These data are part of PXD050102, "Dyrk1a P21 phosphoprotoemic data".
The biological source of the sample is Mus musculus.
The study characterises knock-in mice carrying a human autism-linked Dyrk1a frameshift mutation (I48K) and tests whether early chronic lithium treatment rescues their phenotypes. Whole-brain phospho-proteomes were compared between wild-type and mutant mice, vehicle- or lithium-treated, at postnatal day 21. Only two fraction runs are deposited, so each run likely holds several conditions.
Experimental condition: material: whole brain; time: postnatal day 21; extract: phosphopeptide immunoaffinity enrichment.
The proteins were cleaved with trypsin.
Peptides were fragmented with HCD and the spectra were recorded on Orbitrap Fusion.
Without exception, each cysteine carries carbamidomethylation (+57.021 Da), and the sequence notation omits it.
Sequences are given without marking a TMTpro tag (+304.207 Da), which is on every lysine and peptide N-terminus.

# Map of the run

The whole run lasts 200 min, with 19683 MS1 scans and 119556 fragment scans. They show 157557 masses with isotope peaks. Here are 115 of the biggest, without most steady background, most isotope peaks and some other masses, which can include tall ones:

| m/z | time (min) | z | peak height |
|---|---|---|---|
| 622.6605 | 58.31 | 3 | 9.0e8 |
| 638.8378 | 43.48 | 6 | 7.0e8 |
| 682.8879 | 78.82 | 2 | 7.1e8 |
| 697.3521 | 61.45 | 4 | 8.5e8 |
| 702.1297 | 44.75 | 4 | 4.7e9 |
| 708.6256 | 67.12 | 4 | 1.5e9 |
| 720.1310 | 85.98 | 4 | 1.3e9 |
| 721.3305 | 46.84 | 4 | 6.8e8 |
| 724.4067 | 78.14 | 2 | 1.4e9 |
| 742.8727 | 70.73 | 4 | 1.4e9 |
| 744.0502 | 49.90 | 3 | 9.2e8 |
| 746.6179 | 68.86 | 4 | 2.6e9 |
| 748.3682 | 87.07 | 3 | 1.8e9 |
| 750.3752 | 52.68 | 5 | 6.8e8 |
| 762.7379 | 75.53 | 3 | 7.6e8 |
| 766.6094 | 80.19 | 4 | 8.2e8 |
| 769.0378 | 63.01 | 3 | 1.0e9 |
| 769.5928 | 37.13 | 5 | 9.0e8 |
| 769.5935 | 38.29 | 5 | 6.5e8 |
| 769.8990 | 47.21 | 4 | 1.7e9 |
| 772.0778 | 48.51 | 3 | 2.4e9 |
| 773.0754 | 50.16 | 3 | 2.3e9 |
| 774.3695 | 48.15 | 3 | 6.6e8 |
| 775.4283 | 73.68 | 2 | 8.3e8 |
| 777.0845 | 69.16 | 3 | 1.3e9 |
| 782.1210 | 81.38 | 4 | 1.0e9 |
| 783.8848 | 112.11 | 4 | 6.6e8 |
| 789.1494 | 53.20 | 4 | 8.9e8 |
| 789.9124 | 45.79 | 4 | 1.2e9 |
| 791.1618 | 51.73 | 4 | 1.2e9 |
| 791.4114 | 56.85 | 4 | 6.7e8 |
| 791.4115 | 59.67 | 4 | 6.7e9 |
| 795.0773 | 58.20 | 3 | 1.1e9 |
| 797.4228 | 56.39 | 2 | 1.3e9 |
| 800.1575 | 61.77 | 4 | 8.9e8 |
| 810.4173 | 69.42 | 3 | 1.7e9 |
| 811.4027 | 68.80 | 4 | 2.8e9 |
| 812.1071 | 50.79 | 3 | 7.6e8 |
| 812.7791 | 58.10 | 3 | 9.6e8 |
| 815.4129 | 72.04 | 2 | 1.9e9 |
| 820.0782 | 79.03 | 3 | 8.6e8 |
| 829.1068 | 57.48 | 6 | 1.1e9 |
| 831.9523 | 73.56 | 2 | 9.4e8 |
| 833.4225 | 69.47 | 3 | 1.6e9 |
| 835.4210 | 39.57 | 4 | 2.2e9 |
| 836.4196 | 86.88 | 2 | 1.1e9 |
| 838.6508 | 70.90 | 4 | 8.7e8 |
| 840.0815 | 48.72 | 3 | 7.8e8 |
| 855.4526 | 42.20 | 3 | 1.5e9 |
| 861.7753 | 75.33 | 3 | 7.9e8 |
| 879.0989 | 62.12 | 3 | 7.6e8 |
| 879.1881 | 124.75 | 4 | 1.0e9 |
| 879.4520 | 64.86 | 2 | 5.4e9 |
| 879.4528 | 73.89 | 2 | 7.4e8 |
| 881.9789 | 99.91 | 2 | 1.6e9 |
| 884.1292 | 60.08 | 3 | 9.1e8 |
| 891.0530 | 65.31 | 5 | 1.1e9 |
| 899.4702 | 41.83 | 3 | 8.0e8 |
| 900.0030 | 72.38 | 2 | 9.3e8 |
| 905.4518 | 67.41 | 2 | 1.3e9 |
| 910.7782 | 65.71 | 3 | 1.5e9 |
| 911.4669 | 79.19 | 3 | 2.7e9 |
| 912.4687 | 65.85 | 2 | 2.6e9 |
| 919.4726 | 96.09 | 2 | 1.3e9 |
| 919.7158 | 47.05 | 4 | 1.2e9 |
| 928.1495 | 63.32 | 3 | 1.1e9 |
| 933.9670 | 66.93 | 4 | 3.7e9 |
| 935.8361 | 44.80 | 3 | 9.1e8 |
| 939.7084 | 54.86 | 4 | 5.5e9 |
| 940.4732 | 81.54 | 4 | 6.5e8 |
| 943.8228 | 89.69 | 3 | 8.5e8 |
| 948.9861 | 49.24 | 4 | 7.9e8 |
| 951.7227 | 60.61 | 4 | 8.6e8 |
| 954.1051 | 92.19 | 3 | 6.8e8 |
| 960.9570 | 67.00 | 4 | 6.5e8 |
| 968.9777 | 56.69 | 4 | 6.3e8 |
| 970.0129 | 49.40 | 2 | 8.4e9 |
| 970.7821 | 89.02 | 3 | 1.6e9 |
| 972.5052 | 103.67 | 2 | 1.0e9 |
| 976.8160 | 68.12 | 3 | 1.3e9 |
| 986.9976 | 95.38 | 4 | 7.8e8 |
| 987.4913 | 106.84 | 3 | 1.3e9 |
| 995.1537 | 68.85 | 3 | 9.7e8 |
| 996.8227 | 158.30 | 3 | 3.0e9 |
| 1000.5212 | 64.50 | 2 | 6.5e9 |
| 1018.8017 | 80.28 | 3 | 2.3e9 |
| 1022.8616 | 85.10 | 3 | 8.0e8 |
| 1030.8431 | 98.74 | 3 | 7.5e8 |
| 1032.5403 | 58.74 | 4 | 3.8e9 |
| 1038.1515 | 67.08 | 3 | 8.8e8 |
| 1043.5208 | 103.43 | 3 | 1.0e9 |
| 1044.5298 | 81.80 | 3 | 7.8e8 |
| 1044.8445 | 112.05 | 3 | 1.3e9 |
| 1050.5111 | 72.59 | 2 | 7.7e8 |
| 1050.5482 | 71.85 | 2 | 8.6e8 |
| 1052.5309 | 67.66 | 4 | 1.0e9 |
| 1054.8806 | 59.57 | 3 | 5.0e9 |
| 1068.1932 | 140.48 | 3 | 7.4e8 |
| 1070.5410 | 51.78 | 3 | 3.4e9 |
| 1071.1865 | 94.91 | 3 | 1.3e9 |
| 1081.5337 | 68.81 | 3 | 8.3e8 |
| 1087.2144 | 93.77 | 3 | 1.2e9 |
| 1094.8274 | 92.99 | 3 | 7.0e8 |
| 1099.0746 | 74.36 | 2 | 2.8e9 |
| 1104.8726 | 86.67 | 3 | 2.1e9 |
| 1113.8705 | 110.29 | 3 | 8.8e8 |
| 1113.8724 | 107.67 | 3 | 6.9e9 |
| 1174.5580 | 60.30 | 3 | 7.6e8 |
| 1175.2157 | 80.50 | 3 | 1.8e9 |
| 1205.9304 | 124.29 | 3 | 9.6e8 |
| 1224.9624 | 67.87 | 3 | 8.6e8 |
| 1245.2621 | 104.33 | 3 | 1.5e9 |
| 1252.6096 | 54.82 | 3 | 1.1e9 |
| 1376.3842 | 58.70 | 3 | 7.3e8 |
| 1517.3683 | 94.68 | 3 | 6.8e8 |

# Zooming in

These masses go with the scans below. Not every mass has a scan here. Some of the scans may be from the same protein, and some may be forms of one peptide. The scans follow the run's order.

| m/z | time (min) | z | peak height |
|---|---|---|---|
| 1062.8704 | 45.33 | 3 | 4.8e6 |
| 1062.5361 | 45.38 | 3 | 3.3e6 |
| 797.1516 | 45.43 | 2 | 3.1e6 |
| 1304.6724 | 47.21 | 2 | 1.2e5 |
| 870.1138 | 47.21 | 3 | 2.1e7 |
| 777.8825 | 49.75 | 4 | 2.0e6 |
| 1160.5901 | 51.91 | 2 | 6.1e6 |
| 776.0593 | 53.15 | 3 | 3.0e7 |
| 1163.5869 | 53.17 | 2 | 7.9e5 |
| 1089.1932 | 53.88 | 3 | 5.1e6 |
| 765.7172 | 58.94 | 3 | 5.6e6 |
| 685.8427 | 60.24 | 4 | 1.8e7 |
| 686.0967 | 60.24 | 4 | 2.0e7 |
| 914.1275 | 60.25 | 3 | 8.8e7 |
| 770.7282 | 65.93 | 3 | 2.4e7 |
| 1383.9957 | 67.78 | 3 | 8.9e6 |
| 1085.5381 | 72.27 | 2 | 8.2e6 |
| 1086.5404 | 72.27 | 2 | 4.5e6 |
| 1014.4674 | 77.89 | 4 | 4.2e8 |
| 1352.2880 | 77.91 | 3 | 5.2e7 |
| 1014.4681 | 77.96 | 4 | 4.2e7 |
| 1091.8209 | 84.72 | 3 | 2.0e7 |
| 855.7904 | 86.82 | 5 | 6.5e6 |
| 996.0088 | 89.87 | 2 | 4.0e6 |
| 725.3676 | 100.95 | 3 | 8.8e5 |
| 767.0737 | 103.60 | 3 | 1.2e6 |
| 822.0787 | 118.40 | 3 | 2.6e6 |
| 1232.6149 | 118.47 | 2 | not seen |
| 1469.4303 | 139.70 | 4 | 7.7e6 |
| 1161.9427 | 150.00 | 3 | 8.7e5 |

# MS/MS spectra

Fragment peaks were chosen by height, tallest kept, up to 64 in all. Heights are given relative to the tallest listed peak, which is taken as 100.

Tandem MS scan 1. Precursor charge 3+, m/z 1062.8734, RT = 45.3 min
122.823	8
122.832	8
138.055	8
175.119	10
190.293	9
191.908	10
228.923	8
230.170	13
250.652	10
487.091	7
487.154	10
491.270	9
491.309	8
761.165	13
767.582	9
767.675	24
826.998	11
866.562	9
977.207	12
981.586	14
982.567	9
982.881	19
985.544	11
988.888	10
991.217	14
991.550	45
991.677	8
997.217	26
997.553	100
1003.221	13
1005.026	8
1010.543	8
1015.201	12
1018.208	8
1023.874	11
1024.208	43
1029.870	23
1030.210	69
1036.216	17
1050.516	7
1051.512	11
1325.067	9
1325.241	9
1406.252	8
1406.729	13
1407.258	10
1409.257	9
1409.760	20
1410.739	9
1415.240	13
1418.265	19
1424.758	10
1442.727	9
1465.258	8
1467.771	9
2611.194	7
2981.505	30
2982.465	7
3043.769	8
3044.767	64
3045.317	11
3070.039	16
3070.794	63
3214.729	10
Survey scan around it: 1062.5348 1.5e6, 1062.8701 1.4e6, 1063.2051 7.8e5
Assignments:
175.119  y1 +R
1050.516  y10
866.562  b2 +KE
981.586  b3 +D
1029.870  precursor-H3PO4^3+
1030.210  precursor-H3PO4^3+ isotope
1051.512  y10 isotope
Likeliest peptide: KEDS(+79.97)KTS(+79.97)TSVTSVNQASTSR via the M+1 peak (10%); else KEDS(+79.97)KTSTS(+79.97)VTSVNQASTSR via the M+1 peak (5%); else KEDS(+79.97)KTST(+79.97)SVTSVNQASTSR via the M+1 peak (5%); else KEDSKTS(+79.97)TS(+79.97)VTSVNQASTSR via the M+1 peak (5%)
Same sequence; the site is what is uncertain.

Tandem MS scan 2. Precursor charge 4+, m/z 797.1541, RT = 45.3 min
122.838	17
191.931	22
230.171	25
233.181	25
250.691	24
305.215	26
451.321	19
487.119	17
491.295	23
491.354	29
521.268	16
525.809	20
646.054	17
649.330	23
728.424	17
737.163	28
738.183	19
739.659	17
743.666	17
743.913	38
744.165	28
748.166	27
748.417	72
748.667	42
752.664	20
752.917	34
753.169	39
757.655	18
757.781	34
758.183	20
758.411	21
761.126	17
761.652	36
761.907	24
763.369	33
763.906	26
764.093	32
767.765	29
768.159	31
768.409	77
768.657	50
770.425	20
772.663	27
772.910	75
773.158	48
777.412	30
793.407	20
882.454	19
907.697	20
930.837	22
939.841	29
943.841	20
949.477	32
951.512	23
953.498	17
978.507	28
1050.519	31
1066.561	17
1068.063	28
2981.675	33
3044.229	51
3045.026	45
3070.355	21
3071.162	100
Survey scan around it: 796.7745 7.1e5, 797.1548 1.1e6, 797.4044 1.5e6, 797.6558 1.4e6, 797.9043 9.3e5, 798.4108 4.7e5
Assignments:
521.268  y5
649.330  y6 +Q
763.369  y7 +N
949.477  y9 +SV
1050.519  y10 +T
491.295  b3^2+ +KED
525.809  b4-H3PO4^2+
772.663  precursor-H3PO4^4+
305.215  tag ion
772.910  precursor-H3PO4^4+ isotope
773.158  precursor-H3PO4^4+ 2nd isotope
Likeliest peptide: KEDS(+79.97)KTS(+79.97)TSVTSVNQASTSR (30%); else KEDS(+79.97)KTSTS(+79.97)VTSVNQASTSR (25%); else KEDS(+79.97)KTST(+79.97)SVTSVNQASTSR (15%); else KEDS(+79.97)KT(+79.97)STSVTSVNQASTSR (10%)
Same sequence; the site is what is uncertain.

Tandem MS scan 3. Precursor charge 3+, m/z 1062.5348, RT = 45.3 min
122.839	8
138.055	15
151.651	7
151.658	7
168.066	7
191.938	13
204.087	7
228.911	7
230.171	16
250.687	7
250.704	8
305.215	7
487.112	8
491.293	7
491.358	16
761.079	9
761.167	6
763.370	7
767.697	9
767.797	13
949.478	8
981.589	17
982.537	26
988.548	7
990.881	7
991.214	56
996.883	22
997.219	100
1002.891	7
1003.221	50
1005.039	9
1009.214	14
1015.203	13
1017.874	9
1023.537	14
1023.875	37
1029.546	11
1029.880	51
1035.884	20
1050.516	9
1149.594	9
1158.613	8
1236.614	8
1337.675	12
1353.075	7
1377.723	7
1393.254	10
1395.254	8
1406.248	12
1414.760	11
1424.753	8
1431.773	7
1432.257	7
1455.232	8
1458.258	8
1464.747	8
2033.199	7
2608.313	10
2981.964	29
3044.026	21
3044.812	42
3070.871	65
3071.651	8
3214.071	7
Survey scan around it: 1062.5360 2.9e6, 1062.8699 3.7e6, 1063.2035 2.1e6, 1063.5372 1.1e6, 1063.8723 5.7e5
Assignments:
763.370  y7
949.478  y9 +SV
1050.516  y10 +T
1149.594  y11 +V
1236.614  y12 +S
1337.675  y13 +T
981.589  b3 +KED
491.293  b3^2+
1029.880  precursor-H3PO4^3+
305.215  tag ion
Likeliest peptide: KEDS(+79.97)KTS(+79.97)TSVTSVNQASTSR (50%); else KEDSKT(+79.97)S(+79.97)TSVTSVNQASTSR (20%); else KEDS(+79.97)KT(+79.97)STSVTSVNQASTSR (10%)
Same sequence; the site is what is uncertain.

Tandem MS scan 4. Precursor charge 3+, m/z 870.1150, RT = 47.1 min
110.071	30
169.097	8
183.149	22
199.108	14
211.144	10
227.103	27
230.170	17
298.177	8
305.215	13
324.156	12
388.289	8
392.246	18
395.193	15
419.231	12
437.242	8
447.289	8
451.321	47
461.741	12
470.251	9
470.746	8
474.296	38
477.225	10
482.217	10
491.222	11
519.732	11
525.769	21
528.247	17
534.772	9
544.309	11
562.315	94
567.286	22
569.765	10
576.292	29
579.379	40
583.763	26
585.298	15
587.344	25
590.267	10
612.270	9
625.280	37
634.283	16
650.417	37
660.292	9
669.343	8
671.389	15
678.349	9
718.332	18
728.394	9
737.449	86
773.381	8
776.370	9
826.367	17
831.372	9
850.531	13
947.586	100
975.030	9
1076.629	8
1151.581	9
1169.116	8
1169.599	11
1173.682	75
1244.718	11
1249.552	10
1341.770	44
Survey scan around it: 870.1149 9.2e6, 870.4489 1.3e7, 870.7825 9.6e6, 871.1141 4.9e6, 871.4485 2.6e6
Assignments:
451.321  y1 +K
579.379  y2 +Q
650.417  y3 +A
737.449  y4 +S
850.531  y5 +I
947.586  y6 +P
474.296  y6^2+
1076.629  y7 +E
1173.682  y8 +P
587.344  y8^2+
1244.718  y9 +A
1341.770  y10 +P
671.389  y10^2+
975.030  y16^2+
392.246  b1 +S
660.292  b3 +ST(+79.97)
491.222  b6^2+ +PSH
519.732  b7^2+ +G
583.763  b8^2+ +Q
634.283  b9^2+ +T
718.332  b11^2+ +PA
831.372  b13^2+ +PE
562.315  b3-H3PO4
826.367  b5-H2O
482.217  b6-H2O^2+
470.746  b7-H3PO4^2+
534.772  b8-H3PO4^2+
1169.599  b9-H3PO4
1249.552  b9-H2O
585.298  b9-H3PO4^2+
625.280  b9-H2O^2+
669.343  b11-H3PO4^2+
169.097  PA internal
183.149  PI-CO internal
199.108  TP internal
211.144  PI internal
227.103  PE internal
298.177  PIS internal
324.156  PEP internal
395.193  PAPE internal
437.242  PEPI internal
110.071  imm H
305.215  tag ion
Likeliest peptide: SST(+79.97)PSHGQTPAPEPISAQK (65%); else SS(+79.97)TPSHGQTPAPEPISAQK (30%)
Same sequence; the site is what is uncertain.

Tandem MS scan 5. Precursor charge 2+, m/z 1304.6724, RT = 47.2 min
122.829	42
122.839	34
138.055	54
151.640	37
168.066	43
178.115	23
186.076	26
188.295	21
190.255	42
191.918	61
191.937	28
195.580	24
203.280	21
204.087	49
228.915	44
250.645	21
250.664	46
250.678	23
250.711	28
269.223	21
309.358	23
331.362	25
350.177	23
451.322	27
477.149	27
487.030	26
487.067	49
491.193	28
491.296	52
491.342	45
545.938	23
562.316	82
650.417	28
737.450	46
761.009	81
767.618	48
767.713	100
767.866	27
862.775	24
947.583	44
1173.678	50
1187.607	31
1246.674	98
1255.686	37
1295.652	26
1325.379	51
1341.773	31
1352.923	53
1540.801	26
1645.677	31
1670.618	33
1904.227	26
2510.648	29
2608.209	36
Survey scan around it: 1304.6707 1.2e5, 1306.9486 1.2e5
Assignments:
451.322  y1 +K
650.417  y3 +AQ
737.450  y4 +S
947.583  y6 +PI
1173.678  y8 +PE
1341.773  y10 +PA
562.316  b3-H3PO4
1255.686  precursor-H3PO4^2+
1295.652  precursor-H2O^2+
Likeliest peptide: SST(+79.97)PSHGQTPAPEPISAQK (45%); else SS(+79.97)TPSHGQTPAPEPISAQK (15%); else S(+79.97)STPSHGQTPAPEPISAQK (15%); else SSTPS(+79.97)HGQTPAPEPISAQK (10%)
Same sequence; the site is what is uncertain.

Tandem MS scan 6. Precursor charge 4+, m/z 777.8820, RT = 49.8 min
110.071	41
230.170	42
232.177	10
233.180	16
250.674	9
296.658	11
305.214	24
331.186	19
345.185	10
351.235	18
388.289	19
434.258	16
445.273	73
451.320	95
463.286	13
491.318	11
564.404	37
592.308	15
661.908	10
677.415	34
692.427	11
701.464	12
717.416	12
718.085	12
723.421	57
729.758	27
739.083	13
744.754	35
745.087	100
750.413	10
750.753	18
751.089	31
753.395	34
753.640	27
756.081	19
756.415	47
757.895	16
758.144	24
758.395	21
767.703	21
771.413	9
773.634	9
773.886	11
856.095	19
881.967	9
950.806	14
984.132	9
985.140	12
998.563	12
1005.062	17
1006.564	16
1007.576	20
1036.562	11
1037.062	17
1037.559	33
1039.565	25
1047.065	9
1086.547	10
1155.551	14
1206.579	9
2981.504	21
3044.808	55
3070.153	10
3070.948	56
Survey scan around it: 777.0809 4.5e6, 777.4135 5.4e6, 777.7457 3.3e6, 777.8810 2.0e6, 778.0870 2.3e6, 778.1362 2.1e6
Assignments:
451.320  y1 +K
564.404  y2 +I
701.464  y3 +H
351.235  y3^2+
463.286  b2 +GT
445.273  b2-H2O
881.967  b11-H3PO4^2+
1155.551  b16-H3PO4^2+
753.395  precursor-H3PO4^4+
773.634  precursor-NH3^4+
110.071  imm H
305.214  tag ion
753.640  precursor-H3PO4^4+ isotope
773.886  precursor-NH3^4+ isotope
Likeliest peptide: GTPNDDS(+79.97)DIKECNSADHIK (50%); else GT(+79.97)PNDDSDIKECNSADHIK (15%); else GTPNDDSDIKECNS(+79.97)ADHIK (5%)
Same sequence; the site is what is uncertain.

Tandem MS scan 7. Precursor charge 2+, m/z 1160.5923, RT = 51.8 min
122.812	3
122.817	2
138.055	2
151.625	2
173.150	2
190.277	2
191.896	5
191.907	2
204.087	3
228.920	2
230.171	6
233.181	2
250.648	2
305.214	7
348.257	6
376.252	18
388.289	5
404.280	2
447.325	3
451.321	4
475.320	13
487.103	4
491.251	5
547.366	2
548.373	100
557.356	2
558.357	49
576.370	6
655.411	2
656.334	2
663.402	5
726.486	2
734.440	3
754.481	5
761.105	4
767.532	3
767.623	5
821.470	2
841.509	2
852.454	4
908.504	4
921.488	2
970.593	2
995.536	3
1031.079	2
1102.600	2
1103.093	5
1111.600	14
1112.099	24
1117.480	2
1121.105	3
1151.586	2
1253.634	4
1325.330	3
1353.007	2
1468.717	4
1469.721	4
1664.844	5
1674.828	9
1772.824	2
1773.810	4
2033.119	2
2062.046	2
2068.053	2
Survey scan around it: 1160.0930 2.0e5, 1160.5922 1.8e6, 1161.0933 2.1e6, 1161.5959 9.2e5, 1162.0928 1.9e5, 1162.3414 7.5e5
Assignments:
451.321  y1 +K
548.373  y2 +P
663.402  y3 +D
734.440  y4 +A
821.470  y5 +S
908.504  y6 +S
995.536  y7 +S
1253.634  y10 +GSN
1468.717  y12 +SQ
1664.844  y14 +PV
376.252  b1 +A
475.320  b2 +V
656.334  b3 +T(+79.97)
852.454  b5 +PV
558.357  b3-H3PO4
655.411  b4-H3PO4
754.481  b5-H3PO4
841.509  b6-H3PO4
1674.828  b15-H3PO4
348.257  a1
447.325  a2
1111.600  precursor-H3PO4^2+
1151.586  precursor-H2O^2+
305.214  tag ion
1112.099  precursor-H3PO4^2+ isotope
1469.721  y12 isotope
Likeliest peptide: AVT(+79.97)PVSQGSNSSSADPK (99%)

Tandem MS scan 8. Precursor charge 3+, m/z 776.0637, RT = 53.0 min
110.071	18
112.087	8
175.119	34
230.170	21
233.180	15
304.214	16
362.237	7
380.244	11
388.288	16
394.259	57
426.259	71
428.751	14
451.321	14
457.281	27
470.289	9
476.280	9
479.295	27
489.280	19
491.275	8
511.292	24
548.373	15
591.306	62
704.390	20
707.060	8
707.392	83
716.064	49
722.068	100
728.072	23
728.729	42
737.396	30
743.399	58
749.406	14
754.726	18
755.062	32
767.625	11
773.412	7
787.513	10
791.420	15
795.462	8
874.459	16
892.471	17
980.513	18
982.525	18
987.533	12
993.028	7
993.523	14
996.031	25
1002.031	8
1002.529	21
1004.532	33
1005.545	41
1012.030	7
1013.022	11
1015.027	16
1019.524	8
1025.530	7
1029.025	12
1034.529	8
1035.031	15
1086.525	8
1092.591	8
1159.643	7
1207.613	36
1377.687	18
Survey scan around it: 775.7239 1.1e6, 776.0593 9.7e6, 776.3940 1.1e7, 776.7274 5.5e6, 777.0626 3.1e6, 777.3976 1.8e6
Assignments:
175.119  y1 +R
304.214  y2^2+ +K
426.259  y4^2+ +PM(+15.99)
362.237  b1 +G
476.280  b2 +N
591.306  b3 +D
704.390  b4 +L
791.420  b5 +S
892.471  b6 +T
1005.545  b7 +I
1092.591  b8 +S
1207.613  b9 +D
787.513  y4-CH4SO
394.259  y4-CH4SO^2+
511.292  y6-H3PO4^2+
773.412  b5-H2O
874.459  b6-H2O
987.533  b7-H2O
1377.687  b11-H3PO4
743.399  precursor-H3PO4^3+
754.726  precursor-CH4SO^3+
112.087  imm R-NH3
755.062  precursor-CH4SO^3+ isotope
Likeliest peptide: GNDLSTISDTS(+79.97)PM(+15.99)KR (95%); else GNDLSTISDT(+79.97)SPM(+15.99)KR (5%)
Same sequence; the site is what is uncertain.

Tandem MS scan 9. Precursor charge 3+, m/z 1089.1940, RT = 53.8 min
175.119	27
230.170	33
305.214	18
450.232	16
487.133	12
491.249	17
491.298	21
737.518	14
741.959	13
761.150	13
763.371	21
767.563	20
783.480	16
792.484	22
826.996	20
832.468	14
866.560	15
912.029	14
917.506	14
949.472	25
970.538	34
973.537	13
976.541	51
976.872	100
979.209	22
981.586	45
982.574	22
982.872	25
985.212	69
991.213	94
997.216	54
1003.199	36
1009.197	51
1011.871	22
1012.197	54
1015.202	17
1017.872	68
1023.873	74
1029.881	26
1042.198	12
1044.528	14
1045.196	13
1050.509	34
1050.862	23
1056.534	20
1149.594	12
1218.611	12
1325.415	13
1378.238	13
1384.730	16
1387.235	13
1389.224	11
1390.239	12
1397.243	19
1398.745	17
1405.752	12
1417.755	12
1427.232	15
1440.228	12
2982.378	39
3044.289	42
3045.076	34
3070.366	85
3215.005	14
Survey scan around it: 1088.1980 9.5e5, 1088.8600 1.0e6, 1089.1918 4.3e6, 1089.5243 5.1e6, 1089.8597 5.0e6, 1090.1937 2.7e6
Assignments:
175.119  y1 +R
450.232  y4 +STS
763.371  y7 +NQA
949.472  y9 +SV
1149.594  y11 +VT
737.518  b1 +K
866.560  b2 +E
981.586  b3 +D
491.298  b3^2+
1218.611  y12-H3PO4
741.959  b5-H3PO4^2+
792.484  b6-H3PO4^2+
832.468  b6-H2O^2+
1056.534  precursor-H3PO4^3+
305.214  tag ion
Likeliest peptide: KEDS(+79.97)KTST(+79.97)S(+79.97)VTSVNQASTSR (30%); else KEDS(+79.97)KT(+79.97)STS(+79.97)VTSVNQASTSR (30%); else KEDS(+79.97)KTS(+79.97)TS(+79.97)VTSVNQASTSR (25%)
Same sequence; the site is what is uncertain.

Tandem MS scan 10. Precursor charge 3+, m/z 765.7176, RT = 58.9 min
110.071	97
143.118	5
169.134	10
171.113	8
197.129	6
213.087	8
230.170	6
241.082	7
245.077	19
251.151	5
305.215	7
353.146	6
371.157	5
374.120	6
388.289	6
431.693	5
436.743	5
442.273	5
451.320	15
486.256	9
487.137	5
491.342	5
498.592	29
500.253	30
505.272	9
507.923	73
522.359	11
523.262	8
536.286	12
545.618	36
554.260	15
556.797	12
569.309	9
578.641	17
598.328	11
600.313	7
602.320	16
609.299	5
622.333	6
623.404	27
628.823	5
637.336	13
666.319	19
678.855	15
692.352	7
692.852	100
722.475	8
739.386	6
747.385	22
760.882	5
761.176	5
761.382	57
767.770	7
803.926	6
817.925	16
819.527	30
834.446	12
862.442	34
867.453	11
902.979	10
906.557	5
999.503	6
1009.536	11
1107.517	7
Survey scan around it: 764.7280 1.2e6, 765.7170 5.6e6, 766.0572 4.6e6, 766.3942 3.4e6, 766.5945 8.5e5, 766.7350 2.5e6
Assignments:
609.299  b3 +CGS
666.319  b4 +G
862.442  b6 +PV
999.503  b7 +H
500.253  b7^2+
556.797  b8^2+ +I
600.313  b9^2+ +S
628.823  b10^2+ +G
692.852  b11^2+ +Q
761.382  b12^2+ +H
817.925  b13^2+ +L
867.453  b14^2+ +V
902.979  b15^2+ +A
245.077  y2-H2O
374.120  y3-H2O
834.446  a6
143.118  VA-CO internal
169.134  PV-CO internal
171.113  VA internal
197.129  PV internal
251.151  HI internal
110.071  imm H
305.215  tag ion
Likeliest peptide: CGSGPVHISGQHLVAVEED (99%)

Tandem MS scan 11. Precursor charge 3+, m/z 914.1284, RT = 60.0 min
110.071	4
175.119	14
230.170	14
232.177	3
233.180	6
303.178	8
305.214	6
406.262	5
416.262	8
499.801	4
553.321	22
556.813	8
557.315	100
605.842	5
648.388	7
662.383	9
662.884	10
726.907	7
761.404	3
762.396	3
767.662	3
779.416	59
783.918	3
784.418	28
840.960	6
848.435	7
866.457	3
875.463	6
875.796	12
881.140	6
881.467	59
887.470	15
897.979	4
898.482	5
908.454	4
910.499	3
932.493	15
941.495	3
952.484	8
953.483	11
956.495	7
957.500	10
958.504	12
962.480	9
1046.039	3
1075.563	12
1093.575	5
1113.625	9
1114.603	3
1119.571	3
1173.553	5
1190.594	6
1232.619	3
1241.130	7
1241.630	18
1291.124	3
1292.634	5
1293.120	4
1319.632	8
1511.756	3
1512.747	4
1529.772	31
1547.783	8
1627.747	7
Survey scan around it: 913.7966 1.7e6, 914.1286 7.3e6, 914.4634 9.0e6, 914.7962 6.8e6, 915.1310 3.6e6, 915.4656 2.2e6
Assignments:
175.119  y1 +R
303.178  y2 +Q
416.262  y3 +I
553.321  y4 +H
779.416  y6 +PE
1627.747  y13
406.262  b1 +T
499.801  b3^2+ +CK
1113.625  b4 +D
557.315  b4^2+
605.842  b5^2+ +P
662.383  b6^2+ +I
726.907  b7^2+ +E
784.418  b8^2+ +D
840.960  b9^2+ +I
897.979  b10^2+ +N
761.404  y6-H2O
762.396  y6-NH3
848.435  y7-H3PO4
962.480  y8-H3PO4
1075.563  y9-H3PO4
1190.594  y10-H3PO4
1319.632  y11-H3PO4
1529.772  y13-H3PO4
932.493  b11-H3PO4^2+
881.467  precursor-H3PO4^3+
908.454  precursor-NH3^3+
110.071  imm H
305.214  tag ion
662.884  b6^2+ isotope
898.482  b10^2+ isotope
Likeliest peptide: TCKDPIEDINS(+79.97)PEHIQR (99%)

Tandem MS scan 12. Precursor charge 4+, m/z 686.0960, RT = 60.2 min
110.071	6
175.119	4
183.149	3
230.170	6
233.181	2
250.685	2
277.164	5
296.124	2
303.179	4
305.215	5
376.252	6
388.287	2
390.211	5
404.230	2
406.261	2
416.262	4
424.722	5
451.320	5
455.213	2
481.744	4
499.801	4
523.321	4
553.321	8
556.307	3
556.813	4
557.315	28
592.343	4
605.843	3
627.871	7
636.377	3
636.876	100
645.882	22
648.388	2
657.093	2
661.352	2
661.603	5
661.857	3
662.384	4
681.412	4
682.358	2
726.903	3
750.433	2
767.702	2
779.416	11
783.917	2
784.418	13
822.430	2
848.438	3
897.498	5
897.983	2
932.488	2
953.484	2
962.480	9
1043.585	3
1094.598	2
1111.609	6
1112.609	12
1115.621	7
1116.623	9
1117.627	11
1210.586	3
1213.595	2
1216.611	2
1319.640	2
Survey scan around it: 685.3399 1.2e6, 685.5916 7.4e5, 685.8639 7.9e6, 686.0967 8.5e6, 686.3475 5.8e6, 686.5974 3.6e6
Assignments:
175.119  y1 +R
303.179  y2 +Q
416.262  y3 +I
553.321  y4 +H
277.164  y4^2+
682.358  y5 +E
779.416  y6 +P
390.211  y6^2+
406.261  b1 +T
499.801  b3^2+ +CK
557.315  b4^2+ +D
605.843  b5^2+ +P
662.384  b6^2+ +I
726.903  b7^2+ +E
784.418  b8^2+ +D
897.983  b10^2+ +IN
848.438  y7-H3PO4
424.722  y7-H3PO4^2+
962.480  y8-H3PO4
481.744  y8-H3PO4^2+
1319.640  y11-H3PO4
932.488  b11-H3PO4^2+
1210.586  b15-H2O^2+
661.352  precursor-H3PO4^4+
455.213  DPIE internal
110.071  imm H
305.215  tag ion
661.603  precursor-H3PO4^4+ isotope
661.857  precursor-H3PO4^4+ 2nd isotope
Likeliest peptide: TCKDPIEDINS(+79.97)PEHIQR via the M+1 peak (99%)

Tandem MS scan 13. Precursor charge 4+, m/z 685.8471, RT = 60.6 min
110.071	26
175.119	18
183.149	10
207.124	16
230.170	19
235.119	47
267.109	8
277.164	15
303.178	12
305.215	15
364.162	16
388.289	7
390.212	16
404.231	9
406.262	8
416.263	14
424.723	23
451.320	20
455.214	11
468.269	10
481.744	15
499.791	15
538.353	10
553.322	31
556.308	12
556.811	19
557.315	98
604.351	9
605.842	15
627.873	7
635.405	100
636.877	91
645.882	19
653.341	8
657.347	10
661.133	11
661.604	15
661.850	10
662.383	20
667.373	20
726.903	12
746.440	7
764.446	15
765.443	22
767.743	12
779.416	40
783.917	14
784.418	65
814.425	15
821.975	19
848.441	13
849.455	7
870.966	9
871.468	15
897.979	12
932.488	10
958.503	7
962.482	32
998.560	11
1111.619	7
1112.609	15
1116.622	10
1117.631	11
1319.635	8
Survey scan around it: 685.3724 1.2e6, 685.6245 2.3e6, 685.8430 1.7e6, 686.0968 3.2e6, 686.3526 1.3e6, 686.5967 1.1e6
The same neutral mass as scan 11, at another charge. Recurring here: that scan's b7^2+, b8^2+, b10^2+, y1, y2, y3, y4 and y6.
Assignments:
175.119  y1 +R
303.178  y2 +Q
416.263  y3 +I
553.322  y4 +H
277.164  y4^2+
779.416  y6 +PE
390.212  y6^2+
406.262  b1 +T
557.315  b4^2+ +CKD
605.842  b5^2+ +P
662.383  b6^2+ +I
726.903  b7^2+ +E
784.418  b8^2+ +D
897.979  b10^2+ +IN
848.441  y7-H3PO4
424.723  y7-H3PO4^2+
962.482  y8-H3PO4
481.744  y8-H3PO4^2+
1319.635  y11-H3PO4
932.488  b11-H3PO4^2+
267.109  EH internal
364.162  PEH internal
455.214  DPIE internal
110.071  imm H
305.215  tag ion
Likeliest peptide: TCKDPIEDINS(+79.97)PEHIQR (99%)

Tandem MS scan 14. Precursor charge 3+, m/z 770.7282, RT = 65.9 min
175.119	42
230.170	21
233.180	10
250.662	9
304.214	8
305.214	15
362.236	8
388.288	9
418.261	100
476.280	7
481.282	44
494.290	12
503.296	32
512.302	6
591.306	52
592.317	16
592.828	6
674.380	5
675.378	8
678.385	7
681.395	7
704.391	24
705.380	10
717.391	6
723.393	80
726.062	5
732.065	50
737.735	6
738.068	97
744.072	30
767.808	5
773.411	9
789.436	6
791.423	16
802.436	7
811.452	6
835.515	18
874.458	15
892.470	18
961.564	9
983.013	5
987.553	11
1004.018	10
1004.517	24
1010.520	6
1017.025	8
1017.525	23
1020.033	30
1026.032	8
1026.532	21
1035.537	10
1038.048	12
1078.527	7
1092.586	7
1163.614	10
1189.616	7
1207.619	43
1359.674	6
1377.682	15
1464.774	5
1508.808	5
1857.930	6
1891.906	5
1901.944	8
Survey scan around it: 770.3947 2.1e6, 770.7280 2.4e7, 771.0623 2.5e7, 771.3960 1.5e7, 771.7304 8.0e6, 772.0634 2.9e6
Relative to scan 8, the neutral mass is about 16.01 Da lighter. The peaks in common include scan 8's b3, b4, b5, b6, b8, b9, y1 and y2^2+. Shifted by that mass, divided by the ion's charge: that scan's y4^2+ to 418.261.
Assignments:
175.119  y1 +R
304.214  y2^2+ +K
835.515  y4 +PM
418.261  y4^2+
362.236  b1 +G
476.280  b2 +N
591.306  b3 +D
704.391  b4 +L
791.423  b5 +S
892.470  b6 +T
1092.586  b8 +IS
1207.619  b9 +D
503.296  y6-H3PO4^2+
1508.808  y11-H3PO4
811.452  y12-H3PO4^2+
773.411  b5-H2O
874.458  b6-H2O
987.553  b7-H2O
1377.682  b11-H3PO4
738.068  precursor-H3PO4^3+
305.214  tag ion
Likeliest peptide: GNDLSTISDTS(+79.97)PMKR (95%)

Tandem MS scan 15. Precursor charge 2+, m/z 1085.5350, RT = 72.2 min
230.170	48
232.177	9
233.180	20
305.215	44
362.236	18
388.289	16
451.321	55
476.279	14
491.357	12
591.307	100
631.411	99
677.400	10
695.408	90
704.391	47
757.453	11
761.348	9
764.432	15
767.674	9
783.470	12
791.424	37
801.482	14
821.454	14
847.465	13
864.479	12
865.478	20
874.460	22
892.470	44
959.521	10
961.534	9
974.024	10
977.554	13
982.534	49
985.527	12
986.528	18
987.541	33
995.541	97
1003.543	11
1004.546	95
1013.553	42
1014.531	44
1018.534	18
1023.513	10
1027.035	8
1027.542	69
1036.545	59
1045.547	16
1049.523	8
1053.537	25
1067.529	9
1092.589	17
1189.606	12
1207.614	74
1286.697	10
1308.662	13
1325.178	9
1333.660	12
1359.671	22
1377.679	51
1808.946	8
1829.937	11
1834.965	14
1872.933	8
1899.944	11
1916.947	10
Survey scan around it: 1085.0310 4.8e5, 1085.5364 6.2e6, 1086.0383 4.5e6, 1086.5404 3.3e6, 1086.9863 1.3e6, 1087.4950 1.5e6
Compared with scan 8, this peptide measures about 156.11 Da lighter. Shared peaks include scan 8's b1, b2, b3, b4, b5, b6, b8 and b9.
Assignments:
451.321  y1 +K
695.408  y3 +PM(+15.99)
362.236  b1 +G
476.279  b2 +N
591.307  b3 +D
704.391  b4 +L
791.424  b5 +S
892.470  b6 +T
1092.589  b8 +IS
1207.614  b9 +D
1308.662  b10 +T
631.411  y3-CH4SO
677.400  y3-H2O
764.432  y4-H3PO4
865.478  y5-H3PO4
1067.529  y7-H3PO4
874.460  b6-H2O
987.541  b7-H2O
1189.606  b9-H2O
1377.679  b11-H3PO4
864.479  a6
1036.545  precursor-H3PO4^2+
1053.537  precursor-CH4SO^2+
305.215  tag ion
Likeliest peptide: GNDLSTISDTS(+79.97)PM(+15.99)K (99%)

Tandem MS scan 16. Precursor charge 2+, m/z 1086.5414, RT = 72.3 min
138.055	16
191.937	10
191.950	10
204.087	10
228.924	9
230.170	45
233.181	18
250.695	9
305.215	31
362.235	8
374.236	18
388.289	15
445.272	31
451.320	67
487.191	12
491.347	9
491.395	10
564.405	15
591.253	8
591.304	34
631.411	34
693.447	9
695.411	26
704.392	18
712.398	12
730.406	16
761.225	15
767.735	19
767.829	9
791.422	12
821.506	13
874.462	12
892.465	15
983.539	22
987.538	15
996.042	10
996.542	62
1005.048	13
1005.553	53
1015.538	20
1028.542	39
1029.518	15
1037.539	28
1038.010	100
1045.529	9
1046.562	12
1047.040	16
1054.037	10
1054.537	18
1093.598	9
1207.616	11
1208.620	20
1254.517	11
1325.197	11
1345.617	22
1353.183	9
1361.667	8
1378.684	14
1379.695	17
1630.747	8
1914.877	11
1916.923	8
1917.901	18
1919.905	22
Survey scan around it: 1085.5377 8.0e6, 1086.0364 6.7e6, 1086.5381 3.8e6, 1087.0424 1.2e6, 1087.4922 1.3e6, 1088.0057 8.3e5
Assignments:
451.320  y1 +K
695.411  y3 +PM(+15.99)
362.235  b1 +G
591.304  b3 +ND
704.392  b4 +L
791.422  b5 +S
892.465  b6 +T
1005.553  b7 +I
1207.616  b9 +SD
631.411  y3-CH4SO
874.462  b6-H2O
987.538  b7-H2O
305.215  tag ion
1208.620  b9 isotope
Likeliest peptide: GNDLSTISDTS(+79.97)PM(+15.99)K via the M+2 peak (75%); else GNDLSTISDT(+79.97)SPM(+15.99)K via the M+2 peak (15%)
Same sequence; the site is what is uncertain.

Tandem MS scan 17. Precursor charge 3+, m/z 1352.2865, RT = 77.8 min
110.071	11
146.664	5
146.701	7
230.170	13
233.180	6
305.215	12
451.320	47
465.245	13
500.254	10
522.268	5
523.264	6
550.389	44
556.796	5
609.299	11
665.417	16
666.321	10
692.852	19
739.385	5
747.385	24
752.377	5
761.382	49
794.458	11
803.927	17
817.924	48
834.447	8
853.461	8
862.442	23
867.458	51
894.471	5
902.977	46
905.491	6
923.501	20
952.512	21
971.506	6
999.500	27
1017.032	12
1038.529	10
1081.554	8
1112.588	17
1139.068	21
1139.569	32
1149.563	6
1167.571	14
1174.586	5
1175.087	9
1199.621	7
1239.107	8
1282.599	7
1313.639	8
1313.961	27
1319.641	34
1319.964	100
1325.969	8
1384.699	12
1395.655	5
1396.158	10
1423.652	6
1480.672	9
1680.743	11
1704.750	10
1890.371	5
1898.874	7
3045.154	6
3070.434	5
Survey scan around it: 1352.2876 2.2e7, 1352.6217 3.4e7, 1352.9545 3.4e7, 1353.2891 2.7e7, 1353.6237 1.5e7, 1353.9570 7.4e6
Compared with scan 10, this peptide measures about 1759.71 Da heavier. The peaks in common include scan 10's b7, b7^2+, b8^2+, b11^2+, b12^2+, b13^2+, b14^2+ and b15^2+.
Assignments:
451.320  y1 +K
550.389  y2 +V
665.417  y3 +D
794.458  y4 +E
923.501  y5 +E
1038.529  y6 +D
1167.571  y7 +E
1282.599  y8 +D
465.245  b1 +C
522.268  b2 +G
609.299  b3 +S
666.321  b4 +G
862.442  b6 +PV
999.500  b7 +H
500.254  b7^2+
1112.588  b8 +I
556.796  b8^2+
1199.621  b9 +S
1384.699  b11 +GQ
692.852  b11^2+
761.382  b12^2+ +H
817.924  b13^2+ +L
867.458  b14^2+ +V
902.977  b15^2+ +A
952.512  b16^2+ +V
1017.032  b17^2+ +E
1081.554  b18^2+ +E
1139.068  b19^2+ +D
1174.586  b20^2+ +A
1239.107  b21^2+ +E
905.491  y5-H2O
1149.563  y7-H2O
1480.672  y10-H3PO4
1680.743  y12-H3PO4
752.377  b12-H2O^2+
894.471  b15-NH3^2+
1395.655  b24-H3PO4^2+
834.447  a6
971.506  a7
110.071  imm H
305.215  tag ion
1139.569  b19^2+ isotope
1175.087  b20^2+ isotope
1396.158  b24-H3PO4^2+ isotope
Likeliest peptide: CGSGPVHISGQHLVAVEEDAES(+79.97)EDEDEEDVK (99%)

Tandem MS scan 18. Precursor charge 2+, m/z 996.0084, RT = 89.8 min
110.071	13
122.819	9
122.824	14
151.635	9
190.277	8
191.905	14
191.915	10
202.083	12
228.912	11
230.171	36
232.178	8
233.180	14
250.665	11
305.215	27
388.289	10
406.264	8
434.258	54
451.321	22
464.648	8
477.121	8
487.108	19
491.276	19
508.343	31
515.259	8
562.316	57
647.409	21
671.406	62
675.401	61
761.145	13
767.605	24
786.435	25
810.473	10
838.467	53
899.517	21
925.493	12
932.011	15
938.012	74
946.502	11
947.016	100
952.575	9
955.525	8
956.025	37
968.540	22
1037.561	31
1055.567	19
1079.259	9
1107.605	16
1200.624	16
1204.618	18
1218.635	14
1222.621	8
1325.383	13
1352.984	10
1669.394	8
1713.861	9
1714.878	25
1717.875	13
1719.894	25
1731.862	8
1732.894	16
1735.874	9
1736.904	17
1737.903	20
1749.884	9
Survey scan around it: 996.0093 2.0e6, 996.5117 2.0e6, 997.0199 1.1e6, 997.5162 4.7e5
Assignments:
451.321  y1 +K
508.343  y2 +G
671.406  y3 +Y
786.435  y4 +D
899.517  y5 +L
434.258  b1 +E
562.316  b2 +Q
675.401  b3 +I
838.467  b4 +Y
925.493  b5 +S
968.540  y6-H3PO4
1055.567  y7-H3PO4
1218.635  y8-H3PO4
1107.605  b7-H3PO4
1222.621  b8-H3PO4
406.264  a1
647.409  a3
810.473  a4
947.016  precursor-H3PO4^2+
305.215  tag ion
Likeliest peptide: EQIYSS(+79.97)LDYGK (99%)

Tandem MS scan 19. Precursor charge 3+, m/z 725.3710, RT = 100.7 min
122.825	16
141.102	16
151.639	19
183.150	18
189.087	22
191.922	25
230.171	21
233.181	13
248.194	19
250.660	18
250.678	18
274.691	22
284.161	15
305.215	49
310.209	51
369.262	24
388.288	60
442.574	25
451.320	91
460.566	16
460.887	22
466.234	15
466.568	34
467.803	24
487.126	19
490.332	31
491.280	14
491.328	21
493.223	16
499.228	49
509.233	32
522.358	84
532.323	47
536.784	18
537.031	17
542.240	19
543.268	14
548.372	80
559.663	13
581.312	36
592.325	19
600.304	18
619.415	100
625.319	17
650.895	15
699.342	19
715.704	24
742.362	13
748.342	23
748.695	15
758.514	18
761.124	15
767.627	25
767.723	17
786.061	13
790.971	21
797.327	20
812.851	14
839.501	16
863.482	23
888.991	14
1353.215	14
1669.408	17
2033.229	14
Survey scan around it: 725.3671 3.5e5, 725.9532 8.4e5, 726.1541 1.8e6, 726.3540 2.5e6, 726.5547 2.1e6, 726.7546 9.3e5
Assignments:
451.320  y1 +K
522.358  y2 +A
619.415  y3 +P
310.209  y3^2+
491.280  b2 +GE
592.325  b3 +T
305.215  tag ion
Likeliest peptide: GETSAESEHDAHPAK (30%)

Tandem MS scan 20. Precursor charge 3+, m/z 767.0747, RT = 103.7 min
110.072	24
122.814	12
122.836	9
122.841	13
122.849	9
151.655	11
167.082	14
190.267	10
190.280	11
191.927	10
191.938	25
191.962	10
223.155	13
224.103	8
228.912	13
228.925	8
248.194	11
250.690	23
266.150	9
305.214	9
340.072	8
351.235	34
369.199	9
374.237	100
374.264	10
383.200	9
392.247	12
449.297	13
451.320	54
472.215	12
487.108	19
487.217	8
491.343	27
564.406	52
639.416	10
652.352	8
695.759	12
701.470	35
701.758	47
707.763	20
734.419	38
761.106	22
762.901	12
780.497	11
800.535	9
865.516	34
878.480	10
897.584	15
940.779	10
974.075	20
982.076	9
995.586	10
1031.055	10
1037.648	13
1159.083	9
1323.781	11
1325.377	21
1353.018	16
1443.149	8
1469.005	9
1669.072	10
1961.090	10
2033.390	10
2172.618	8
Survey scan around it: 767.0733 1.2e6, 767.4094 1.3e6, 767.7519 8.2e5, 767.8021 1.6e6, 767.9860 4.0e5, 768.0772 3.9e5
Assignments:
451.320  y1 +K
564.406  y2 +L
701.470  y3 +H
351.235  y3^2+
800.535  y4 +V
897.584  y5 +P
449.297  y5^2+
472.215  b1 +S(+79.97)
878.480  b5
1037.648  y7-H3PO4
1323.781  y11-H3PO4
865.516  y15-H3PO4^2+
780.497  b5-H3PO4
995.586  b8-H3PO4
734.419  precursor-H3PO4^3+
110.072  imm H
305.214  tag ion
Likeliest peptide: S(+79.97)PPVLGSAAAS(+79.97)PVHLK (98%)

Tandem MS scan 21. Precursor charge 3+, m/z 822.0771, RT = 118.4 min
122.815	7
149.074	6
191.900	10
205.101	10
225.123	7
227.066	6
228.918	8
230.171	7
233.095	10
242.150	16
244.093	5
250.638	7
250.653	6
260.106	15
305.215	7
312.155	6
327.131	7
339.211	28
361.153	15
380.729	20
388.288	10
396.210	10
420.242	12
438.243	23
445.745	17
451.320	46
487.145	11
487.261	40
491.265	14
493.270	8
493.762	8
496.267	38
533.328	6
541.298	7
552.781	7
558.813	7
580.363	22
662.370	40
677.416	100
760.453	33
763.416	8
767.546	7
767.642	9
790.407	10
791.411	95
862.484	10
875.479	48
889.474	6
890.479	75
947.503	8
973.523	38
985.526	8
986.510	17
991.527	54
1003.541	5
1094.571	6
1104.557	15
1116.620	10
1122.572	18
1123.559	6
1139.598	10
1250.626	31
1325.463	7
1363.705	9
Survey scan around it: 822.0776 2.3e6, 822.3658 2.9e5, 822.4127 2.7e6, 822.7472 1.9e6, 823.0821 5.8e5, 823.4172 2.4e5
Assignments:
451.320  y1 +K
580.363  y2 +E
677.416  y3 +P
339.211  y3^2+
420.242  b1 +D
533.328  b2 +L
662.370  b3 +E
791.411  b4 +E
890.479  b5 +V
991.527  b6 +T
1122.572  b7 +M
1250.626  b8 +Q
1363.705  b9 +L
760.453  y4-H3PO4
380.729  y4-H3PO4^2+
875.479  y5-H3PO4
438.243  y5-H3PO4^2+
1003.541  y6-H3PO4
1116.620  y7-H3PO4
558.813  y7-H3PO4^2+
973.523  b6-H2O
1104.557  b7-H2O
763.416  a4
862.484  a5
1094.571  a7
205.101  TM-CO internal
233.095  TM internal
242.150  QL internal
244.093  QD internal
260.106  MQ internal
361.153  TMQ internal
305.215  tag ion
Likeliest peptide: DLEEVTMQLQDT(+79.97)PEK (99%)

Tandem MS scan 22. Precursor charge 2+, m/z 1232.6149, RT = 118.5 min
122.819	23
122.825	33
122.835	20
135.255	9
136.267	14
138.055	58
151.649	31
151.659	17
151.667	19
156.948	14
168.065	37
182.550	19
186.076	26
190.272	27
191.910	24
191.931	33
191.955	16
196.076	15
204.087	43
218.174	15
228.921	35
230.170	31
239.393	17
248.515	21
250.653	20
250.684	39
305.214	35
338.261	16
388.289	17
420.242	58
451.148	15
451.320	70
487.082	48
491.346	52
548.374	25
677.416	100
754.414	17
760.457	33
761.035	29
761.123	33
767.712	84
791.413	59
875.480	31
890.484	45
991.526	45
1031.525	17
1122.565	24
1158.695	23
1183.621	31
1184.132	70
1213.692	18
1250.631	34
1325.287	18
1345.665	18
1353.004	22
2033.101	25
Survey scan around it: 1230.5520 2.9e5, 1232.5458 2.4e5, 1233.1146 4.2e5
Same neutral mass as scan 21, in a different charge state and at about the same time. Recurring here: that scan's b1, b4, b5, b6, b7, b8, y1 and y3.
Assignments:
451.320  y1 +K
677.416  y3 +PE
420.242  b1 +D
791.413  b4 +LEE
890.484  b5 +V
991.526  b6 +T
1122.565  b7 +M
1250.631  b8 +Q
760.457  y4-H3PO4
875.480  y5-H3PO4
1183.621  precursor-H3PO4^2+
305.214  tag ion
1184.132  precursor-H3PO4^2+ isotope
Likeliest peptide: DLEEVTMQLQDT(+79.97)PEK (99%)

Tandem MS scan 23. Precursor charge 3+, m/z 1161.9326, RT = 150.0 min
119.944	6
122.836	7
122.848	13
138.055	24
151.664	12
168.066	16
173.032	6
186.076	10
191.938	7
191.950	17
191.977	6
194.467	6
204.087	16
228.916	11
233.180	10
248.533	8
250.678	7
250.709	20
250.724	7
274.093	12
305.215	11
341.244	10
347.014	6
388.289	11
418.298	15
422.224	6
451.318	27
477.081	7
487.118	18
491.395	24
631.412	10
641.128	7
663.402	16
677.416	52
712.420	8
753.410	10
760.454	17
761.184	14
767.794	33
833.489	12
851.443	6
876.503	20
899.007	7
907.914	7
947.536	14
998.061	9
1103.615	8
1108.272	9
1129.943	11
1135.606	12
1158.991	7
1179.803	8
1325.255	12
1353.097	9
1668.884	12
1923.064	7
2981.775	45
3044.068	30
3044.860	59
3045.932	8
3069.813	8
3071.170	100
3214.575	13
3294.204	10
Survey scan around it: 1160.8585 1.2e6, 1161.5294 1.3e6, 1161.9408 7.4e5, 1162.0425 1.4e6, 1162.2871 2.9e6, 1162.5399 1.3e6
Assignments:
451.318  y1 +K
677.416  y3 +PE
418.298  b1 +I
876.503  b5
712.420  b7^2+ +KD
833.489  b9^2+ +LE
947.536  b11^2+ +EV
998.061  b12^2+ +T
1135.606  b14^2+ +M(+15.99)Q
760.454  y4-H3PO4
305.215  tag ion
Likeliest peptide: ITELDKDLEEVTM(+15.99)QLQDT(+79.97)PEK (99%)

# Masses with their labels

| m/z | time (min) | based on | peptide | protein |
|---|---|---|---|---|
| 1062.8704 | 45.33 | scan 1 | KEDS(+79.97)KTS(+79.97)TSVTSVNQASTSR via the M+1 peak (only a guess) | Gabbr2, if the peptide is right |
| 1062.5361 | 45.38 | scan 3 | KEDS(+79.97)KTS(+79.97)TSVTSVNQASTSR (site uncertain) | Gabbr2 |
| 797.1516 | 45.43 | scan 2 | KEDS(+79.97)KTS(+79.97)TSVTSVNQASTSR (only a guess) | Gabbr2, if the peptide is right |
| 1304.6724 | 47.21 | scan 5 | SST(+79.97)PSHGQTPAPEPISAQK (site uncertain) | Bcl9 |
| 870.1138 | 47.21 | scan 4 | SST(+79.97)PSHGQTPAPEPISAQK (site uncertain) | Bcl9 |
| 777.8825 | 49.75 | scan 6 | GTPNDDS(+79.97)DIKECNSADHIK (only a guess) | Bcl9, if the peptide is right |
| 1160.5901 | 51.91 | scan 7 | AVT(+79.97)PVSQGSNSSSADPK | Bcl9 |
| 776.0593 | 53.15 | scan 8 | GNDLSTISDTS(+79.97)PM(+15.99)KR (site uncertain) | Cacna1a |
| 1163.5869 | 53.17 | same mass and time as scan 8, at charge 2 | GNDLSTISDTS(+79.97)PM(+15.99)KR (site uncertain) | Cacna1a |
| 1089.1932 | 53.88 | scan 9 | KEDS(+79.97)KTST(+79.97)S(+79.97)VTSVNQASTSR (site uncertain) | Gabbr2 |
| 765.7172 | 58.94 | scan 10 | CGSGPVHISGQHLVAVEED | Npm1 |
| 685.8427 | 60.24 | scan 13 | TCKDPIEDINS(+79.97)PEHIQR | Gabbr2 |
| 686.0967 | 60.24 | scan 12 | TCKDPIEDINS(+79.97)PEHIQR via the M+1 peak | Gabbr2 |
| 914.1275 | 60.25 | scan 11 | TCKDPIEDINS(+79.97)PEHIQR | Gabbr2 |
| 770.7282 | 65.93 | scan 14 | GNDLSTISDTS(+79.97)PMKR | Cacna1a |
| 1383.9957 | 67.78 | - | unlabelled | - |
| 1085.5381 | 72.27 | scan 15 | GNDLSTISDTS(+79.97)PM(+15.99)K | Cacna1a |
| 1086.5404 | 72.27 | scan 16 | GNDLSTISDTS(+79.97)PM(+15.99)K via the M+2 peak (site uncertain) | Cacna1a |
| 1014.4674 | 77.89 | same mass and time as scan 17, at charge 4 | CGSGPVHISGQHLVAVEEDAES(+79.97)EDEDEEDVK | Npm1 |
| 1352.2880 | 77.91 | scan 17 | CGSGPVHISGQHLVAVEEDAES(+79.97)EDEDEEDVK | Npm1 |
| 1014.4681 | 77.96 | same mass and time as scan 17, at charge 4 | CGSGPVHISGQHLVAVEEDAES(+79.97)EDEDEEDVK | Npm1 |
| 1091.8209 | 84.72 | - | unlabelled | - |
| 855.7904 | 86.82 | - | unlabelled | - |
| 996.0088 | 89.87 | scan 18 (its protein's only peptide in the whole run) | EQIYSS(+79.97)LDYGK | Sptb (rests on one peptide) |
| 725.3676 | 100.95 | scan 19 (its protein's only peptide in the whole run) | GETSAESEHDAHPAK (only a guess) | Pdzk1, if the peptide is right (rests on one peptide) |
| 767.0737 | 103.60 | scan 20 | S(+79.97)PPVLGSAAAS(+79.97)PVHLK | Bcl9 |
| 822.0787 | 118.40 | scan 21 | DLEEVTMQLQDT(+79.97)PEK | Gabbr2 |
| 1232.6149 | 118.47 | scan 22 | DLEEVTMQLQDT(+79.97)PEK | Gabbr2 |
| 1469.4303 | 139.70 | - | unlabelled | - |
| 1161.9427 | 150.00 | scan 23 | ITELDKDLEEVTM(+15.99)QLQDT(+79.97)PEK | Gabbr2 |

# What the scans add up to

- Scans 3, 9, 11, 12, 13, 21, 22 and 23: 4 peptides of Gamma-aminobutyric acid type B receptor subunit 2 (Gabbr2, Q80T41). These scans cover residues 767-786, 801-821 and 873-889 of its 940 residues. Scans 1 and 2 may belong here too.
- Scans 4, 5, 7 and 20: 3 peptides of B-cell CLL/lymphoma 9 protein (Bcl9, Q9D219). These scans cover residues 153-171, 313-329 and 906-921 of its 1425 residues. Scan 6 may belong here too.
- Scans 8, 14, 15 and 16: 2 peptides of Voltage-dependent P/Q-type calcium channel subunit alpha-1A (Cacna1a, P97445). These scans cover residues 2061-2075 of its 2368 residues.
- Scans 10 and 17: 2 peptides of Nucleophosmin (Npm1, Q61937). These scans cover residues 104-134 of its 292 residues.